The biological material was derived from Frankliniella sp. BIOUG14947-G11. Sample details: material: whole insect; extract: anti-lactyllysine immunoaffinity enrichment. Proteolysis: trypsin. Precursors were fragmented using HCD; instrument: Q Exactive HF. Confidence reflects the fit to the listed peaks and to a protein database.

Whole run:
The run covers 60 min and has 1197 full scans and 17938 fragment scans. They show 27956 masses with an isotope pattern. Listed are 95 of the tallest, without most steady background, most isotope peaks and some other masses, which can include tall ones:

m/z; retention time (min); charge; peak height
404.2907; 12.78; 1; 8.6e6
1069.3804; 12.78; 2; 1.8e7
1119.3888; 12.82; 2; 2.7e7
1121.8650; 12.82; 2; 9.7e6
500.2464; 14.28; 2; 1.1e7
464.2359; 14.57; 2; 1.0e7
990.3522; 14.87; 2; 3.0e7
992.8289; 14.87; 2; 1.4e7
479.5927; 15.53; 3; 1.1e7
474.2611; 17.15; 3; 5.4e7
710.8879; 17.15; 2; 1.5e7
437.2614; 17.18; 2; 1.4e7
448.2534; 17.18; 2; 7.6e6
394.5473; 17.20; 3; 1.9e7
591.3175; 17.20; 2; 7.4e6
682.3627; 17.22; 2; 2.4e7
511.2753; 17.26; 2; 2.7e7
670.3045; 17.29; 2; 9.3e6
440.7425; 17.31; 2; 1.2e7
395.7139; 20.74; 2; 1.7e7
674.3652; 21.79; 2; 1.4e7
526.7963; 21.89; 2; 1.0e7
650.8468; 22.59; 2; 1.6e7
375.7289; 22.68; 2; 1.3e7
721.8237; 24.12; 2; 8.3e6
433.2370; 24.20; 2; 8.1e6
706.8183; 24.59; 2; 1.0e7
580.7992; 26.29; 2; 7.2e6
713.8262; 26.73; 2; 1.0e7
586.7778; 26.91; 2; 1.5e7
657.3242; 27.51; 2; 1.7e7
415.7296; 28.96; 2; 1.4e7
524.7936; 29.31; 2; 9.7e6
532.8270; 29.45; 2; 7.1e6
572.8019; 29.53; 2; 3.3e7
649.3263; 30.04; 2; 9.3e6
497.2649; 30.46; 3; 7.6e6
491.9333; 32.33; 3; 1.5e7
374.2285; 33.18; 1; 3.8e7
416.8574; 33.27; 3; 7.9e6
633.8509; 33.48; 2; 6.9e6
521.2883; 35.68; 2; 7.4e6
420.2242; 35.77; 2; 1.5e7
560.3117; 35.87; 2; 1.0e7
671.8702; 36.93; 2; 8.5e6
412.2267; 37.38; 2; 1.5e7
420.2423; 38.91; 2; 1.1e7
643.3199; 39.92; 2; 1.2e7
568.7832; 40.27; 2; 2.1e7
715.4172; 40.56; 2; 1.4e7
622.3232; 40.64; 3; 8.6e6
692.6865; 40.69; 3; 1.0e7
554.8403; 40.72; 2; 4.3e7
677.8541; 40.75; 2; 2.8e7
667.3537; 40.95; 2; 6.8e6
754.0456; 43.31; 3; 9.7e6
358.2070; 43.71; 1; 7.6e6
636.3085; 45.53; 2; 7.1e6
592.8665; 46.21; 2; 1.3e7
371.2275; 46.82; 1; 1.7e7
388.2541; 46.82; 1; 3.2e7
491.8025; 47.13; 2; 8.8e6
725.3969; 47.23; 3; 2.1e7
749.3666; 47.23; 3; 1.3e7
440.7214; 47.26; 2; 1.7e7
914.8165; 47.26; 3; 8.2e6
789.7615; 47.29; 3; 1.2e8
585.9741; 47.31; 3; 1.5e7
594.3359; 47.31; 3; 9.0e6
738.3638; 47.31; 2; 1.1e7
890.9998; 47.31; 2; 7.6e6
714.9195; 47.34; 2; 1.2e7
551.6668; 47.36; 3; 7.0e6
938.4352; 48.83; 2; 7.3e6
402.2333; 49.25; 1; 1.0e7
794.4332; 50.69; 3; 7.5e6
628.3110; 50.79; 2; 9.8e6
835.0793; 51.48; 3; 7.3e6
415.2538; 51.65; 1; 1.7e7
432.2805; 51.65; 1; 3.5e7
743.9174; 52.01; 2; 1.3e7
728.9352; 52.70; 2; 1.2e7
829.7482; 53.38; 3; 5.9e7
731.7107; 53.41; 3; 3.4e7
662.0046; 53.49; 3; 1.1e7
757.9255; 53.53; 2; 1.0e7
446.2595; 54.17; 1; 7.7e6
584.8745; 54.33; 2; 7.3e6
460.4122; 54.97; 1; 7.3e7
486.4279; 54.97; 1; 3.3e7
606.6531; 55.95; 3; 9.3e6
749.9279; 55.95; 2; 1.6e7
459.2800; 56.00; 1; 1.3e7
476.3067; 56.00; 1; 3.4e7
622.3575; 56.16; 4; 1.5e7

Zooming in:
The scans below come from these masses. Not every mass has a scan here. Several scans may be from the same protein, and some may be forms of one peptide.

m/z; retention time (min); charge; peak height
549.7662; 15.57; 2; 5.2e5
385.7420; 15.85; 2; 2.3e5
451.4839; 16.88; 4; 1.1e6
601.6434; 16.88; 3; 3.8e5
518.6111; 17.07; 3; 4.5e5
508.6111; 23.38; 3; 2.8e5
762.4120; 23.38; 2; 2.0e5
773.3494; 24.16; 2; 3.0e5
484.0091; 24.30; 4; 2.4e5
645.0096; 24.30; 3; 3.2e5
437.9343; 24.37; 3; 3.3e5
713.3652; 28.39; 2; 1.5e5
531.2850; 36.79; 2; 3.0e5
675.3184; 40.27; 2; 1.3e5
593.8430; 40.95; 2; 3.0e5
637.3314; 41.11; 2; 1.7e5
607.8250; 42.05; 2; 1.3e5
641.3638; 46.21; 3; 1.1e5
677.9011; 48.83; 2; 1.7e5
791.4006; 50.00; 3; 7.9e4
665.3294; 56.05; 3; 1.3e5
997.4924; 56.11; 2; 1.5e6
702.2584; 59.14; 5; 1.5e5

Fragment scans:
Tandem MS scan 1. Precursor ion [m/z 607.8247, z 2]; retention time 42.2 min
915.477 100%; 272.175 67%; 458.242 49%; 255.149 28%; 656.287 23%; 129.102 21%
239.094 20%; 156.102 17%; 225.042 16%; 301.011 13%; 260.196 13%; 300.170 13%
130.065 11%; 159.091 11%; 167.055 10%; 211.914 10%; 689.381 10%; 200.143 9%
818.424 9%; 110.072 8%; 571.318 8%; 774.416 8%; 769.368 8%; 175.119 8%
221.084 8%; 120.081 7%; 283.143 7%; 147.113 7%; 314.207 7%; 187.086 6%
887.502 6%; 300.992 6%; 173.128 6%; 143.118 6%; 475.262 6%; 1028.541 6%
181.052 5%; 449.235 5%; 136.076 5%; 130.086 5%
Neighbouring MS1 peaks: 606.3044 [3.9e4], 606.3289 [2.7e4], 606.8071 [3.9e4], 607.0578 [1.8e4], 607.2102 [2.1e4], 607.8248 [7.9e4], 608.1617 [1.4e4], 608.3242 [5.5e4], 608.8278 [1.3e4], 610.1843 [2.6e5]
Peak annotations: 147.113 -> y1; 260.196 -> y2; 689.381 -> y5; 818.424 -> y6; 915.477 -> y7; 458.242 -> y7^2; 300.170 -> b2; 129.102 -> y1-H2O; 130.086 -> y1-NH3; 449.235 -> y7-H2O^2; 272.175 -> a2; 656.287 -> internal PENK[+72.0211]D; 769.368 -> internal PENK[+72.0211]DL; 159.091 -> imm W
Proposed peptide: WLPENK[+72.0211]DLK
Conf.: good, 90%

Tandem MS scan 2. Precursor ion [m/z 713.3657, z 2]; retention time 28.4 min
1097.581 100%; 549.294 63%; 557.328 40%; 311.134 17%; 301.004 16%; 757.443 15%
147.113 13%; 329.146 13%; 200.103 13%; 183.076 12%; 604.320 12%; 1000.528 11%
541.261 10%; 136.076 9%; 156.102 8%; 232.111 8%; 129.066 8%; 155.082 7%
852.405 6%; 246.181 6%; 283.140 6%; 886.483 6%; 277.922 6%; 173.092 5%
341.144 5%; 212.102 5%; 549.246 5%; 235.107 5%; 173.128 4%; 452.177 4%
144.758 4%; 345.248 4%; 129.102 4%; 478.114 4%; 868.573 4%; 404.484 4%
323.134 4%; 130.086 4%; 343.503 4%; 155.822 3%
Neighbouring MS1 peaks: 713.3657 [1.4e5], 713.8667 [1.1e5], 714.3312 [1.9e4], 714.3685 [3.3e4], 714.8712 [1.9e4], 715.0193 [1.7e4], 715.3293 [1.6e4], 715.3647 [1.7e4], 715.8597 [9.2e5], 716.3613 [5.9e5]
Peak annotations: 147.113 -> y1; 246.181 -> y2; 345.248 -> y3; 557.328 -> y5; 757.443 -> y6; 886.483 -> y7; 1000.528 -> y8; 1097.581 -> y9; 549.294 -> y9^2; 329.146 -> b3; 129.102 -> y1-H2O; 130.086 -> y1-NH3; 604.320 -> y10-H2O^2; 183.076 -> b2-H2O; 311.134 -> b3-H2O; 173.092 -> a2; 200.103 -> internal AQ; 212.102 -> internal PN; 323.134 -> internal PNE-H2O; 341.144 -> internal PNE; 541.261 -> internal PNEK[+72.0211]
Proposed peptide: EAQPNEK[+72.0211]PDVVK
Conf.: good, 90%

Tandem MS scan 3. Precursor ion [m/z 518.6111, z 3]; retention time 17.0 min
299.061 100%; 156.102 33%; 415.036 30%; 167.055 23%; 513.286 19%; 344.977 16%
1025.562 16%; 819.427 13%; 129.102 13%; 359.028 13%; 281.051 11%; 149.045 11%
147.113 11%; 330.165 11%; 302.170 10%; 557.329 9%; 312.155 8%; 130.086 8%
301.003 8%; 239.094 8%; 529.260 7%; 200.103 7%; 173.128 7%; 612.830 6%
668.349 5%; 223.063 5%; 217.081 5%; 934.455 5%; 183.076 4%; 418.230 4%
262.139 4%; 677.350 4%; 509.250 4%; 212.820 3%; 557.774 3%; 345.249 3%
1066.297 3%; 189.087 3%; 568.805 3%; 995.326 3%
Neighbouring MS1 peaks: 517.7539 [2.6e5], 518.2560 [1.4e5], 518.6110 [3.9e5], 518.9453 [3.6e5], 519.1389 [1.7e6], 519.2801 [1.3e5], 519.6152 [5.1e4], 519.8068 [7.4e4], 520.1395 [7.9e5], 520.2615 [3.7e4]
Relative to scan 2, the neutral mass is about 128.09 Da heavier. Recurring here: scan 2's y1, y3 and y5.
Peak annotations: 147.113 -> y1; 345.249 -> y3; 173.128 -> y3^2; 557.329 -> y5; 1025.562 -> y9; 513.286 -> y9^2; 612.830 -> y11^2; 677.350 -> y12^2; 330.165 -> b2; 529.260 -> b4; 129.102 -> y1-H2O; 130.086 -> y1-NH3; 568.805 -> y10-NH3^2; 668.349 -> y12-H2O^2; 312.155 -> b2-H2O; 302.170 -> a2
Proposed peptide: K[+72.0211]EAQPNEKPDVVK
Conf.: good, 90%

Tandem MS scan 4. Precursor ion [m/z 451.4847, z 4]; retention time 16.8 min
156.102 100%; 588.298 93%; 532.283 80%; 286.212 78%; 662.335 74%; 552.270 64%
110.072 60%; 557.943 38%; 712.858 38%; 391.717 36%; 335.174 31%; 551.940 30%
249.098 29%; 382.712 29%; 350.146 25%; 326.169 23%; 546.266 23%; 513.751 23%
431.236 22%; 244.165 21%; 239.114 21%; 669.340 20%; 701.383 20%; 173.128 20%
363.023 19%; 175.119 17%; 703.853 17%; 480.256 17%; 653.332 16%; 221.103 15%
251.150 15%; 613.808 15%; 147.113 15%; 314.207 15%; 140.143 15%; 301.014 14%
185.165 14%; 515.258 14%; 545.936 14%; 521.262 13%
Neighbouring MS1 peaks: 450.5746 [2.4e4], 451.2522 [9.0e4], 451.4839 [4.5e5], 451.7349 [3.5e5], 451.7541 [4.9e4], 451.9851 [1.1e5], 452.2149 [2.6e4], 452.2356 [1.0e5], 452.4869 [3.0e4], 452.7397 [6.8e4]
Peak annotations: 175.119 -> y1; 431.236 -> y3; 532.283 -> y4; 669.340 -> y5; 335.174 -> y5^2; 391.717 -> y6^2; 513.751 -> y8^2; 613.808 -> y9^2; 662.335 -> y10^2; 712.858 -> y11^2; 521.262 -> y12^3; 480.256 -> b4; 515.258 -> y4-NH3; 326.169 -> y5-H2O^2; 382.712 -> y6-H2O^2; 653.332 -> y10-H2O^2; 703.853 -> y11-H2O^2; 221.103 -> internal HT-H2O; 239.114 -> internal HT; 251.150 -> internal LH; 110.072 -> imm H
Proposed peptide: LQHTPK[+72.0211]EDLHTQQR
Conf.: good, 90%

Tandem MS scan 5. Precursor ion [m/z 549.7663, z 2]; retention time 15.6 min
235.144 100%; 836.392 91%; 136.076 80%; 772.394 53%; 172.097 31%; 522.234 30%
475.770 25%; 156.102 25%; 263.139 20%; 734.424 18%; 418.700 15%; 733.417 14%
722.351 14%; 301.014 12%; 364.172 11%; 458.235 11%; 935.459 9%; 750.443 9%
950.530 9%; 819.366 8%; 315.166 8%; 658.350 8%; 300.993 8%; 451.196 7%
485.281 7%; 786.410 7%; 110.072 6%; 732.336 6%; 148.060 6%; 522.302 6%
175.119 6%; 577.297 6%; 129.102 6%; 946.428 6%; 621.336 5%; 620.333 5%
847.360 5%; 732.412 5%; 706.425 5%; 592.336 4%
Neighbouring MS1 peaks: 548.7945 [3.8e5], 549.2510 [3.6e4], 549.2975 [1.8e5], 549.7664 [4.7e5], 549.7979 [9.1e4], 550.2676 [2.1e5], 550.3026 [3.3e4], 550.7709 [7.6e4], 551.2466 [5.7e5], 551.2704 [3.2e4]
Peak annotations: 175.119 -> y1; 451.196 -> y3; 522.234 -> y4; 722.351 -> y5; 836.392 -> y6; 418.700 -> y6^2; 935.459 -> y7; 263.139 -> b2; 577.297 -> b4; 458.235 -> y4-CH4SO; 658.350 -> y5-CH4SO; 772.394 -> y6-CH4SO; 819.366 -> y6-NH3; 235.144 -> a2; 315.166 -> internal NK[+72.0211]; 136.076 -> imm Y
Proposed peptide: YVNK[+72.0211]AM[+15.9949]ER
Conf.: good, 90%

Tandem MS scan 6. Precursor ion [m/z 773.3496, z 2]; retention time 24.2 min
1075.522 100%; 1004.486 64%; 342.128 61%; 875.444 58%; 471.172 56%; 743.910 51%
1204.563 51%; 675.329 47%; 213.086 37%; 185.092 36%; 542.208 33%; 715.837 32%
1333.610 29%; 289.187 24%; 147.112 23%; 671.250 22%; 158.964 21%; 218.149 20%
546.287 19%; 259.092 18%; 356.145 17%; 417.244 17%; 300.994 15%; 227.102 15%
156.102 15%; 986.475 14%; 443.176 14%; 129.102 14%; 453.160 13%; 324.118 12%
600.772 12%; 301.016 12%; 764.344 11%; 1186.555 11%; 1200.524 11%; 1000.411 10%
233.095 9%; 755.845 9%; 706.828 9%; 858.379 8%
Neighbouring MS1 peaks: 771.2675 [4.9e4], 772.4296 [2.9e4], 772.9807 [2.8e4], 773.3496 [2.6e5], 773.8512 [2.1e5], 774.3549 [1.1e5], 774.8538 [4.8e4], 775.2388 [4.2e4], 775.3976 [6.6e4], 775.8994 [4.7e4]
Peak annotations: 147.112 -> y1; 218.149 -> y2; 289.187 -> y3; 417.244 -> y4; 546.287 -> y5; 675.329 -> y6; 875.444 -> y7; 1004.486 -> y8; 1075.522 -> y9; 1204.563 -> y10; 1333.610 -> y11; 715.837 -> y12^2; 213.086 -> b2; 342.128 -> b3; 471.172 -> b4; 542.208 -> b5; 671.250 -> b6; 1000.411 -> b8; 129.102 -> y1-H2O; 986.475 -> y8-H2O; 1186.555 -> y10-H2O; 706.828 -> y12-H2O^2; 324.118 -> b3-H2O; 453.160 -> b4-H2O; 185.092 -> a2; 443.176 -> a4; 764.344 -> p-H2O^2; 227.102 -> internal PE; 259.092 -> internal EE; 356.145 -> internal PEE
Proposed peptide: DPEEAEK[+72.0211]EEQAAK
Conf.: good, 90%

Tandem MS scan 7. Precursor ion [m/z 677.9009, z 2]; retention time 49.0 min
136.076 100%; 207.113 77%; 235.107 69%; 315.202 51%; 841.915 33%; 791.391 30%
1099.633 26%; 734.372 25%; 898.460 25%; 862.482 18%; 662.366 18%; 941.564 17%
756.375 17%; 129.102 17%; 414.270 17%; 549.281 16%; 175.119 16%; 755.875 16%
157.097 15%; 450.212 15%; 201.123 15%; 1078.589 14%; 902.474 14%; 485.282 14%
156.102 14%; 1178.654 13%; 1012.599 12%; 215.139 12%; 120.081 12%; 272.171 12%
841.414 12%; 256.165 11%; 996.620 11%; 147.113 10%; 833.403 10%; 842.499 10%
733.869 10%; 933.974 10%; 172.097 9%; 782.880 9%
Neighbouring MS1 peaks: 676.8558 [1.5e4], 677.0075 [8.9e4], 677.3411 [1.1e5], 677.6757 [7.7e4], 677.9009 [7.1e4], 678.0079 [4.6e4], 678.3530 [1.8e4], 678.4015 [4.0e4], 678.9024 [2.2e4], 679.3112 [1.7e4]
Peak annotations: 147.113 -> y1; 315.202 -> y3; 414.270 -> y4; 842.499 -> y7; 941.564 -> y8; 1012.599 -> y9; 1099.633 -> y10; 157.097 -> b2; 256.165 -> b3; 201.123 -> y2-NH3; 129.102 -> a2
Proposed peptide: GVVSAVDK[+72.0211]IVPAK
Conf.: good, 90%

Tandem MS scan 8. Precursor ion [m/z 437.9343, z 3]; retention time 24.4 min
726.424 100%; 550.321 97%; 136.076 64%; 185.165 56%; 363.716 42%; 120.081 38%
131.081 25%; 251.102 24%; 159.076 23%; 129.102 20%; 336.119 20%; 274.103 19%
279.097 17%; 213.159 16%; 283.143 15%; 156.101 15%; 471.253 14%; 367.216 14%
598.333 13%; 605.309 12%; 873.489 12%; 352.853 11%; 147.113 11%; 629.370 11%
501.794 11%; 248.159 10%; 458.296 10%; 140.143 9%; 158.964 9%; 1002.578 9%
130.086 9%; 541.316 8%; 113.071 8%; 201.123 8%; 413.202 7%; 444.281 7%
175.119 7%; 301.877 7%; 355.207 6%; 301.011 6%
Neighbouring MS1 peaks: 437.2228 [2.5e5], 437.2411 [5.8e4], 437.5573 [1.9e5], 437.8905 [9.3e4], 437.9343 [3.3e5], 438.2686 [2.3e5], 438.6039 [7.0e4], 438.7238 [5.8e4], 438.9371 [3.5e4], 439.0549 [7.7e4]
Peak annotations: 147.113 -> y1; 248.159 -> y2; 458.296 -> y4; 444.281 -> y7^2; 1002.578 -> y8; 501.794 -> y8^2; 550.321 -> y9^2; 367.216 -> y9^3; 213.159 -> b2; 129.102 -> y1-H2O; 130.086 -> y1-NH3; 541.316 -> y9-H2O^2; 185.165 -> a2; 413.202 -> internal PDK[+72.0211]
Proposed peptide: VIPDK[+72.0211]TKPITK
Conf.: tentative, 50%
Alternative assignments: VIPDKTK[+72.0211]PITK - tentative, 40%
Positional isomers that this scan does not fully resolve.

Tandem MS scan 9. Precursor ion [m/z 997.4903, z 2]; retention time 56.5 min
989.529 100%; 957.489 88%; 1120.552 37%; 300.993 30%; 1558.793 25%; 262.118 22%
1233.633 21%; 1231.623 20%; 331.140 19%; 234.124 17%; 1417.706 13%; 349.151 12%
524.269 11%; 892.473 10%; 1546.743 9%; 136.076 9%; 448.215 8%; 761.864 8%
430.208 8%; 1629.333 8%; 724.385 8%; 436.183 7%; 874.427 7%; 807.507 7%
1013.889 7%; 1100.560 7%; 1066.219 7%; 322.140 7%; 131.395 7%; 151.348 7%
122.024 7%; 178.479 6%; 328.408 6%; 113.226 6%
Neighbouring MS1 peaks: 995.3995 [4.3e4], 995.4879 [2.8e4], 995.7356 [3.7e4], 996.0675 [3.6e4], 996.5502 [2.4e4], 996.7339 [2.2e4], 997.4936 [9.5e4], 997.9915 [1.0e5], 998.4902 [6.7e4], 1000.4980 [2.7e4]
Peak annotations: 524.269 -> y4; 724.385 -> y5; 892.473 -> y7; 989.529 -> y8; 1231.623 -> y10; 1417.706 -> y11; 1546.743 -> y12; 262.118 -> b2; 349.151 -> b3; 448.215 -> b4; 1100.560 -> y9-NH3; 331.140 -> b3-H2O; 430.208 -> b4-H2O; 234.124 -> a2
Proposed peptide: NFSVEWNQPPAK[+72.0211]TEFK
Conf.: good, 90%

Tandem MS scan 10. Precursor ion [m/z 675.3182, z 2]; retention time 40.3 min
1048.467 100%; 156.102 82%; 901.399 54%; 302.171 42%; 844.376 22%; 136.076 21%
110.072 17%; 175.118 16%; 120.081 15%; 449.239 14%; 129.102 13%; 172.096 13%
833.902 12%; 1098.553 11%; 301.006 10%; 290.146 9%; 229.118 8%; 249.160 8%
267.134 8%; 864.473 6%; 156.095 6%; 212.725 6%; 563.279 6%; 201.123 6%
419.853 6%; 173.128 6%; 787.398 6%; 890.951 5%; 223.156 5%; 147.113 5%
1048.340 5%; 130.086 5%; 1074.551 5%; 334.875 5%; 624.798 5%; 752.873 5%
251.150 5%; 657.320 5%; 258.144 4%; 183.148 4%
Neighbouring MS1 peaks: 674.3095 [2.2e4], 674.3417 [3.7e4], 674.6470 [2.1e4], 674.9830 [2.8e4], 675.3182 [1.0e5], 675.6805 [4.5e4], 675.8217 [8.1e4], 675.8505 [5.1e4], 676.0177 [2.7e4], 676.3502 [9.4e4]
Peak annotations: 175.118 -> y1; 290.146 -> y2; 844.376 -> y7; 901.399 -> y8; 1048.467 -> y9; 624.798 -> y10^2; 302.171 -> b2; 449.239 -> b3; 120.081 -> imm F
Proposed peptide: TK[+72.0211]FGPLNDDDR
Conf.: good, 90%

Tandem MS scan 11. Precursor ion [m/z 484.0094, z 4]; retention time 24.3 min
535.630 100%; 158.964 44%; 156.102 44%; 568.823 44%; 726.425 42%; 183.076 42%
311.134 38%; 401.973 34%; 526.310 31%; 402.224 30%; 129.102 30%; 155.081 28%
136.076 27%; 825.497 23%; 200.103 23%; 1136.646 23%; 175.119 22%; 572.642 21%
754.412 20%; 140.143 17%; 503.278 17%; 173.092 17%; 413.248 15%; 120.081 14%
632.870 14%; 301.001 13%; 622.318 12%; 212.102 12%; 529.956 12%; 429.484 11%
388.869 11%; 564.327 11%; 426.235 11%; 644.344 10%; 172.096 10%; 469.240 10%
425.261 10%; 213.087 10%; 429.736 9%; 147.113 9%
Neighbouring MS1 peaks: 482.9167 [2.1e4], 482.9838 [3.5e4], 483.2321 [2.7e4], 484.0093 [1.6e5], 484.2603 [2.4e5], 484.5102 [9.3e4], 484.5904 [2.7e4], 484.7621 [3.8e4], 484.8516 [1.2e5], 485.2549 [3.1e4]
Peak annotations: 175.119 -> y1; 425.261 -> y3; 526.310 -> y4; 726.425 -> y5; 825.497 -> y6; 413.248 -> y6^2; 1136.646 -> y9; 568.823 -> y9^2; 632.870 -> y10^2; 754.412 -> y12^2; 503.278 -> y12^3; 535.630 -> y13^3; 401.973 -> y13^4; 183.076 -> b2-H2O; 311.134 -> b3-H2O; 173.092 -> a2; 200.103 -> internal AQ; 212.102 -> internal PN; 213.087 -> internal PD; 469.240 -> internal PNEK; 402.224 -> y13^4+i
Proposed peptide: EAQPNEKPDVVK[+72.0211]THLR
Conf.: good, 90%

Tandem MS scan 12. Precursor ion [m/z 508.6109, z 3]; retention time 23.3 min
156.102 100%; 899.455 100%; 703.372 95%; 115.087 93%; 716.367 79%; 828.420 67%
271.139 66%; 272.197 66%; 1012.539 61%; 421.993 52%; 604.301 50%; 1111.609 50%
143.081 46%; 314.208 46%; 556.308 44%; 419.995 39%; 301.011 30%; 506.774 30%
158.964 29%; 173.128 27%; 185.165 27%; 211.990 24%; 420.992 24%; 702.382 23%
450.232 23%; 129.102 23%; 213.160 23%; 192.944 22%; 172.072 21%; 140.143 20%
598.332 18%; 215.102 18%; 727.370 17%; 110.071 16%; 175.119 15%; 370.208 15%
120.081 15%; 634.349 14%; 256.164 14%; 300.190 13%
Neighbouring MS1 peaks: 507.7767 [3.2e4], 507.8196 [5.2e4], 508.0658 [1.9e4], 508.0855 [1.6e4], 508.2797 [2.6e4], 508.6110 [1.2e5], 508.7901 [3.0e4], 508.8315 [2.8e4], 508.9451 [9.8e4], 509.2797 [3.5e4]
Peak annotations: 598.332 -> y4; 727.370 -> y5; 828.420 -> y6; 899.455 -> y7; 450.232 -> y7^2; 1012.539 -> y8; 506.774 -> y8^2; 1111.609 -> y9; 556.308 -> y9^2; 634.349 -> y11^2; 143.081 -> b2; 129.102 -> y1-H2O; 115.087 -> a2; 256.164 -> internal GVV; 271.139 -> internal NGV; 370.208 -> internal NGVV; 110.071 -> imm H
Proposed peptide: AANGVVLATENK[+72.0211]HK
Conf.: good, 85%

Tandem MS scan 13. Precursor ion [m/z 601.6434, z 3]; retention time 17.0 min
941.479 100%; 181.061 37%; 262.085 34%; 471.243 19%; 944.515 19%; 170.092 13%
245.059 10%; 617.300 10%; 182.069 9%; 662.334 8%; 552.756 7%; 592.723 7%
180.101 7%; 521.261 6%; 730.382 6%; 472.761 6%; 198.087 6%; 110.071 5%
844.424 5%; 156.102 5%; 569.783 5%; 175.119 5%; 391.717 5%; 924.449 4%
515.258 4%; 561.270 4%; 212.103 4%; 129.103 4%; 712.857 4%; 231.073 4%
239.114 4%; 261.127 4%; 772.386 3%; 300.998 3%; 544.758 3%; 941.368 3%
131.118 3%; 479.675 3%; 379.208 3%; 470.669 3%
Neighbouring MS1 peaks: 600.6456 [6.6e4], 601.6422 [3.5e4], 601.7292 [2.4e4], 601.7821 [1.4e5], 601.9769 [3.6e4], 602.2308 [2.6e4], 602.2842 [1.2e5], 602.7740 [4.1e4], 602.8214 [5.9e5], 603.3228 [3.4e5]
Peak annotations: 175.119 -> y1; 391.717 -> y6^2; 662.334 -> y10^2; 712.857 -> y11^2; 521.261 -> y12^3; 379.208 -> b3; 515.258 -> y4-NH3; 772.386 -> y12-H2O^2; 110.071 -> imm H
Proposed peptide: LQHTPK[+72.0211]EDLHTQQR
Conf.: speculative, 35%

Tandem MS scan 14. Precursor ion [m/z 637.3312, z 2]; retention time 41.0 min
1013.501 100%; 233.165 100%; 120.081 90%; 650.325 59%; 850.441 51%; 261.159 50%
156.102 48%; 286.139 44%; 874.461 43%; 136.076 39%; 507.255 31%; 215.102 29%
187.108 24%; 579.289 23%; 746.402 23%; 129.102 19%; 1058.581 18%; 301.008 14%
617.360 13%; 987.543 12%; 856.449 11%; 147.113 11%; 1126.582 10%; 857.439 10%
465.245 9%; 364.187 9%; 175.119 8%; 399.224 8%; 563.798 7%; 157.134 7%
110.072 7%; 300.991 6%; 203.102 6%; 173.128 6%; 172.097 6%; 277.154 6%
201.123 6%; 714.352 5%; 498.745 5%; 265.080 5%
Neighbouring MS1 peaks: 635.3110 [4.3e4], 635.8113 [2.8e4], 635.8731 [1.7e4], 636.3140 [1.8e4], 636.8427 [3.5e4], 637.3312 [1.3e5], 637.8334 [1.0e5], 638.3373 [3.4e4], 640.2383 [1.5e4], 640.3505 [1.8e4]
Peak annotations: 147.113 -> y1; 465.245 -> y4; 579.289 -> y5; 650.325 -> y6; 850.441 -> y7; 1126.582 -> y9; 563.798 -> y9^2; 261.159 -> b2; 1013.501 -> b8; 507.255 -> b8^2; 129.102 -> y1-H2O; 498.745 -> b8-NH3^2; 233.165 -> a2; 277.154 -> internal LY; 364.187 -> internal YK[+72.0211]; 120.081 -> imm F; 136.076 -> imm Y
Proposed peptide: FLYK[+72.0211]ANGFNK
Conf.: good, 90%

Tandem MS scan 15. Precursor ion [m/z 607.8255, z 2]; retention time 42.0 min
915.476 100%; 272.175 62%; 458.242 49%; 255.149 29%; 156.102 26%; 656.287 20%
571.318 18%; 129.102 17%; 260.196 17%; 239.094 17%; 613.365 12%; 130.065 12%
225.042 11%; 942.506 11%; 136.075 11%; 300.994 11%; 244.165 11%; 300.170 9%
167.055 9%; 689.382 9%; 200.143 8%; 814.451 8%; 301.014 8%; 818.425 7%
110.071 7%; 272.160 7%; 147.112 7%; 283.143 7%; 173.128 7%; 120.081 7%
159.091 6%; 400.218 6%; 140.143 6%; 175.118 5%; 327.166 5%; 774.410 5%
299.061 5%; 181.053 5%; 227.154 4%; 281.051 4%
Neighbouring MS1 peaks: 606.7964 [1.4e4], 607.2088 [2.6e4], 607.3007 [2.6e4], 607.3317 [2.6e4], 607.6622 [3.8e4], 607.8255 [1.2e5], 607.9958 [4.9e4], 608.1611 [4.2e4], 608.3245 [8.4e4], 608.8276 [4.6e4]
The same precursor as scan 1 and at about the same time. Shared peaks include that scan's b2, y1, y2, y5, y6, y7 and y7^2.
Peak annotations: 147.112 -> y1; 260.196 -> y2; 689.382 -> y5; 818.425 -> y6; 915.476 -> y7; 458.242 -> y7^2; 300.170 -> b2; 129.102 -> y1-H2O; 272.175 -> a2; 656.287 -> internal PENK[+72.0211]D; 159.091 -> imm W
Proposed peptide: WLPENK[+72.0211]DLK
Conf.: good, 90%

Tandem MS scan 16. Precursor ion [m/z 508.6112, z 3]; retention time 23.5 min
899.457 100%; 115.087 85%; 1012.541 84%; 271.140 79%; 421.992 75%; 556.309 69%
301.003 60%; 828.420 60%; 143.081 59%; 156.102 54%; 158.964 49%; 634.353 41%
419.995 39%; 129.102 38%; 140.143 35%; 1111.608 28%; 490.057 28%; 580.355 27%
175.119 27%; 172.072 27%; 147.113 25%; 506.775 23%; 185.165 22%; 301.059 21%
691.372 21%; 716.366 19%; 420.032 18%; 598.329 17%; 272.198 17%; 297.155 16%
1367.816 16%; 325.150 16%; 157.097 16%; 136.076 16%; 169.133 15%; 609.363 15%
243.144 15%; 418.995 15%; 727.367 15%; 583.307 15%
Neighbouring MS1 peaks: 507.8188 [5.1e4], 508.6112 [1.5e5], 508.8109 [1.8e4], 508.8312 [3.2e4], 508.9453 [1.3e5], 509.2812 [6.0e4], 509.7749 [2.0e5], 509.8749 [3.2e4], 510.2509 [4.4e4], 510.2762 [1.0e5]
The same precursor as scan 12 and at about the same time. Shared peaks include that scan's y5, y6, y7, y8, y8^2, y9, y9^2 and y11^2.
Peak annotations: 147.113 -> y1; 598.329 -> y4; 727.367 -> y5; 828.420 -> y6; 899.457 -> y7; 1012.541 -> y8; 506.775 -> y8^2; 1111.608 -> y9; 556.309 -> y9^2; 634.353 -> y11^2; 691.372 -> y12^2; 143.081 -> b2; 129.102 -> y1-H2O; 115.087 -> a2; 157.097 -> internal GV; 172.072 -> internal NG; 271.140 -> internal NGV
Proposed peptide: AANGVVLATENK[+72.0211]HK
Conf.: good, 85%

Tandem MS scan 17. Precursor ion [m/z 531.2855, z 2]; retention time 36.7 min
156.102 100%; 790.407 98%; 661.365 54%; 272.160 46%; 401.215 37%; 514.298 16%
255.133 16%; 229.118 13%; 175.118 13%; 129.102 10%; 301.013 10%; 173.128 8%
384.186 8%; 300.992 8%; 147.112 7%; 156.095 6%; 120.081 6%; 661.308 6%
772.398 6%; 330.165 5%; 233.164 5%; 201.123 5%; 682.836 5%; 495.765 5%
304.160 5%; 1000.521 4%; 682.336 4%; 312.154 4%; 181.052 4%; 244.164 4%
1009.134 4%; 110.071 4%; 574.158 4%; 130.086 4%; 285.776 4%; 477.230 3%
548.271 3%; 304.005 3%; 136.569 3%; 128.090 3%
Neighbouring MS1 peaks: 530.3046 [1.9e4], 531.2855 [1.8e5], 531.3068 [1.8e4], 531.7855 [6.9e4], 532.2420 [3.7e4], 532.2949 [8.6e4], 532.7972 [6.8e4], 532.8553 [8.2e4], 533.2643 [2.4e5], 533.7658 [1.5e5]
Peak annotations: 175.118 -> y1; 304.160 -> y2; 401.215 -> y3; 514.298 -> y4; 790.407 -> y6; 495.765 -> y7^2; 272.160 -> b2; 548.271 -> b4; 384.186 -> y3-NH3; 772.398 -> y6-H2O; 255.133 -> b2-NH3; 244.164 -> a2; 312.154 -> internal K[+72.0211]E-H2O; 330.165 -> internal K[+72.0211]E; 477.230 -> internal K[+72.0211]EF; 120.081 -> imm F
Proposed peptide: AK[+72.0211]EFLPER
Conf.: good, 90%

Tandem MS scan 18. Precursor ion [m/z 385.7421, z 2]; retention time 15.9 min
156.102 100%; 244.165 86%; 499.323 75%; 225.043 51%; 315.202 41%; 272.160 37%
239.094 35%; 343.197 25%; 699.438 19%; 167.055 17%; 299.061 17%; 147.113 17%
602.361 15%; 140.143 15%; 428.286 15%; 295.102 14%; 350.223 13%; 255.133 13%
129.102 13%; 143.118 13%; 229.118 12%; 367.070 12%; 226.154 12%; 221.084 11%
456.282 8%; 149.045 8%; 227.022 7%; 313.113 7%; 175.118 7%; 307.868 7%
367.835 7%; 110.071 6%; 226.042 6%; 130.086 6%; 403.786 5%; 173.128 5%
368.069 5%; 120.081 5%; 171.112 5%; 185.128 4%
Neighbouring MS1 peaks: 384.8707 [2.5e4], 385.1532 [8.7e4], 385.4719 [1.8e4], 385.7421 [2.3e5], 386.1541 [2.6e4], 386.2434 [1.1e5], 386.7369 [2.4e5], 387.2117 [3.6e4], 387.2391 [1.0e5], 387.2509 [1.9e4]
Peak annotations: 147.113 -> y1; 244.165 -> y2; 428.286 -> y4; 499.323 -> y5; 272.160 -> b2; 343.197 -> b3; 129.102 -> y1-H2O; 130.086 -> y1-NH3; 226.154 -> y2-H2O; 255.133 -> b2-NH3; 173.128 -> a1; 315.202 -> a3; 185.128 -> internal AL
Proposed peptide: K[+72.0211]AAALPK
Conf.: fair, 75%
Alternative assignments: AK[+72.0211]AALPK - speculative, 10%; K[+72.0211]AALAPK - speculative, 5%
The peaks leave doubt about the order of one residue pair.

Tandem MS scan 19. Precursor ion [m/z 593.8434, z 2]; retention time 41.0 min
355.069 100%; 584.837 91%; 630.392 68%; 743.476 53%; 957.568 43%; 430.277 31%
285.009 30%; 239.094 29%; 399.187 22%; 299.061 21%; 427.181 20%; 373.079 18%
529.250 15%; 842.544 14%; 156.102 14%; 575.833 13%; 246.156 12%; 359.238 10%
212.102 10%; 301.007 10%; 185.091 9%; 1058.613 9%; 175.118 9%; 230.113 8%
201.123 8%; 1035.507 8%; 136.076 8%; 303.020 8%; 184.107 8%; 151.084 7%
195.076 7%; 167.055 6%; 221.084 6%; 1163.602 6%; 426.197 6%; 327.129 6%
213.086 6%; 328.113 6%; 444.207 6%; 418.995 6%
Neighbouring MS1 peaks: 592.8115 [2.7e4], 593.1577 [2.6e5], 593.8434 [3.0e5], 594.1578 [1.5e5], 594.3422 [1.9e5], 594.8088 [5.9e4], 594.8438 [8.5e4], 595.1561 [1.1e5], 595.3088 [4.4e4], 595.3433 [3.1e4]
Peak annotations: 175.118 -> y1; 246.156 -> y2; 359.238 -> y3; 430.277 -> y4; 630.392 -> y5; 743.476 -> y6; 842.544 -> y7; 957.568 -> y8; 1058.613 -> y9; 230.113 -> b2; 444.207 -> b4; 212.102 -> b2-H2O; 213.086 -> b2-NH3; 327.129 -> b3-H2O; 328.113 -> b3-NH3; 426.197 -> b4-H2O; 427.181 -> b4-NH3; 584.837 -> p-H2O^2
Proposed peptide: QTDVIK[+72.0211]AIAR
Conf.: good, 90%

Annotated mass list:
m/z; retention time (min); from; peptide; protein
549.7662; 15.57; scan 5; YVNK[+72.0211]AM[+15.9949]ER; Probable cytochrome P450 49a1 (A0A9C6XTY3)
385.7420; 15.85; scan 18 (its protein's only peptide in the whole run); K[+72.0211]AAALPK (uncertain); Transposable element P transposase (A0AAE1H8J7), if the peptide is right (rests on one peptide)
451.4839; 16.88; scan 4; LQHTPK[+72.0211]EDLHTQQR; Probable cytochrome P450 49a1 (A0A9C6XTY3)
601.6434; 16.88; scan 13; LQHTPK[+72.0211]EDLHTQQR (only a guess); Probable cytochrome P450 49a1 (A0A9C6XTY3), if the peptide is right
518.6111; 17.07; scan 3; K[+72.0211]EAQPNEKPDVVK; 40S ribosomal protein S15 (A0A6J1TDB4)
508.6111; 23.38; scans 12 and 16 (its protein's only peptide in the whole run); AANGVVLATENK[+72.0211]HK; Proteasome subunit alpha type (A0A6J1S5Y5) (rests on one peptide)
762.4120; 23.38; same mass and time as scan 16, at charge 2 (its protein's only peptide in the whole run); AANGVVLATENK[+72.0211]HK; Proteasome subunit alpha type (A0A6J1S5Y5) (rests on one peptide)
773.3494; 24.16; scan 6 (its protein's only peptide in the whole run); DPEEAEK[+72.0211]EEQAAK; Small ribosomal subunit protein uS2 (A0A6J1T0X7) (rests on one peptide)
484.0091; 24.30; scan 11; EAQPNEKPDVVK[+72.0211]THLR; 40S ribosomal protein S15 (A0A6J1TDB4)
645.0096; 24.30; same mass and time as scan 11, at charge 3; EAQPNEKPDVVK[+72.0211]THLR; 40S ribosomal protein S15 (A0A6J1TDB4)
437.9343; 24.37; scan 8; VIPDK[+72.0211]TKPITK (site uncertain); Probable cytochrome P450 49a1 (A0A9C6XTY3)
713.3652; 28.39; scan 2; EAQPNEK[+72.0211]PDVVK; 40S ribosomal protein S15 (A0A6J1TDB4)
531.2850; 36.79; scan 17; AK[+72.0211]EFLPER; Probable cytochrome P450 49a1 (A0A9C6XTY3)
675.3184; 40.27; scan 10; TK[+72.0211]FGPLNDDDR; NADH dehydrogenase [ubiquinone] flavoprotein 1, mitochondrial (A0A6J1SUR9)
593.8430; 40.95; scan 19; QTDVIK[+72.0211]AIAR; NADH dehydrogenase [ubiquinone] flavoprotein 1, mitochondrial (A0A6J1SUR9)
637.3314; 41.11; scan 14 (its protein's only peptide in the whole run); FLYK[+72.0211]ANGFNK; Cytochrome b-c1 complex subunit 7 (A0A6J1T147) (rests on one peptide)
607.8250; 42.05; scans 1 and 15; WLPENK[+72.0211]DLK; Probable cytochrome P450 49a1 (A0A9C6XTY3)
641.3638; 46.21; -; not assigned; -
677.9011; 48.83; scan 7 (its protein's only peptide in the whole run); GVVSAVDK[+72.0211]IVPAK; Mitochondrial pyruvate carrier (A0A6J1T6J2) (rests on one peptide)
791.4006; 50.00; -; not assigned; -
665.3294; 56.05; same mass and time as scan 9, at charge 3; NFSVEWNQPPAK[+72.0211]TEFK; Probable cytochrome P450 49a1 (A0A9C6XTY3)
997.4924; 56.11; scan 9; NFSVEWNQPPAK[+72.0211]TEFK; Probable cytochrome P450 49a1 (A0A9C6XTY3)
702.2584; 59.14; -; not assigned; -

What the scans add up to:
- Scans 1, 4, 5, 8, 9, 15 and 17: 6 peptides of Probable cytochrome P450 49a1 (LOC113207095, A0A9C6XTY3, Frankliniella occidentalis). These scans cover residues 284-305, 364-374, 438-454 and 491-506 of its 523 residues. Scan 13 may belong here too.
- Scans 2, 3 and 11: 3 peptides of 40S ribosomal protein S15 (LOC113216023, A0A6J1TDB4, Frankliniella occidentalis). These scans cover residues 67-83 of its 147 residues.
- Scans 10 and 19: 2 peptides of NADH dehydrogenase [ubiquinone] flavoprotein 1, mitochondrial (LOC113211014, A0A6J1SUR9, Frankliniella occidentalis). These scans cover residues 41-51 and 371-380 of its 474 residues.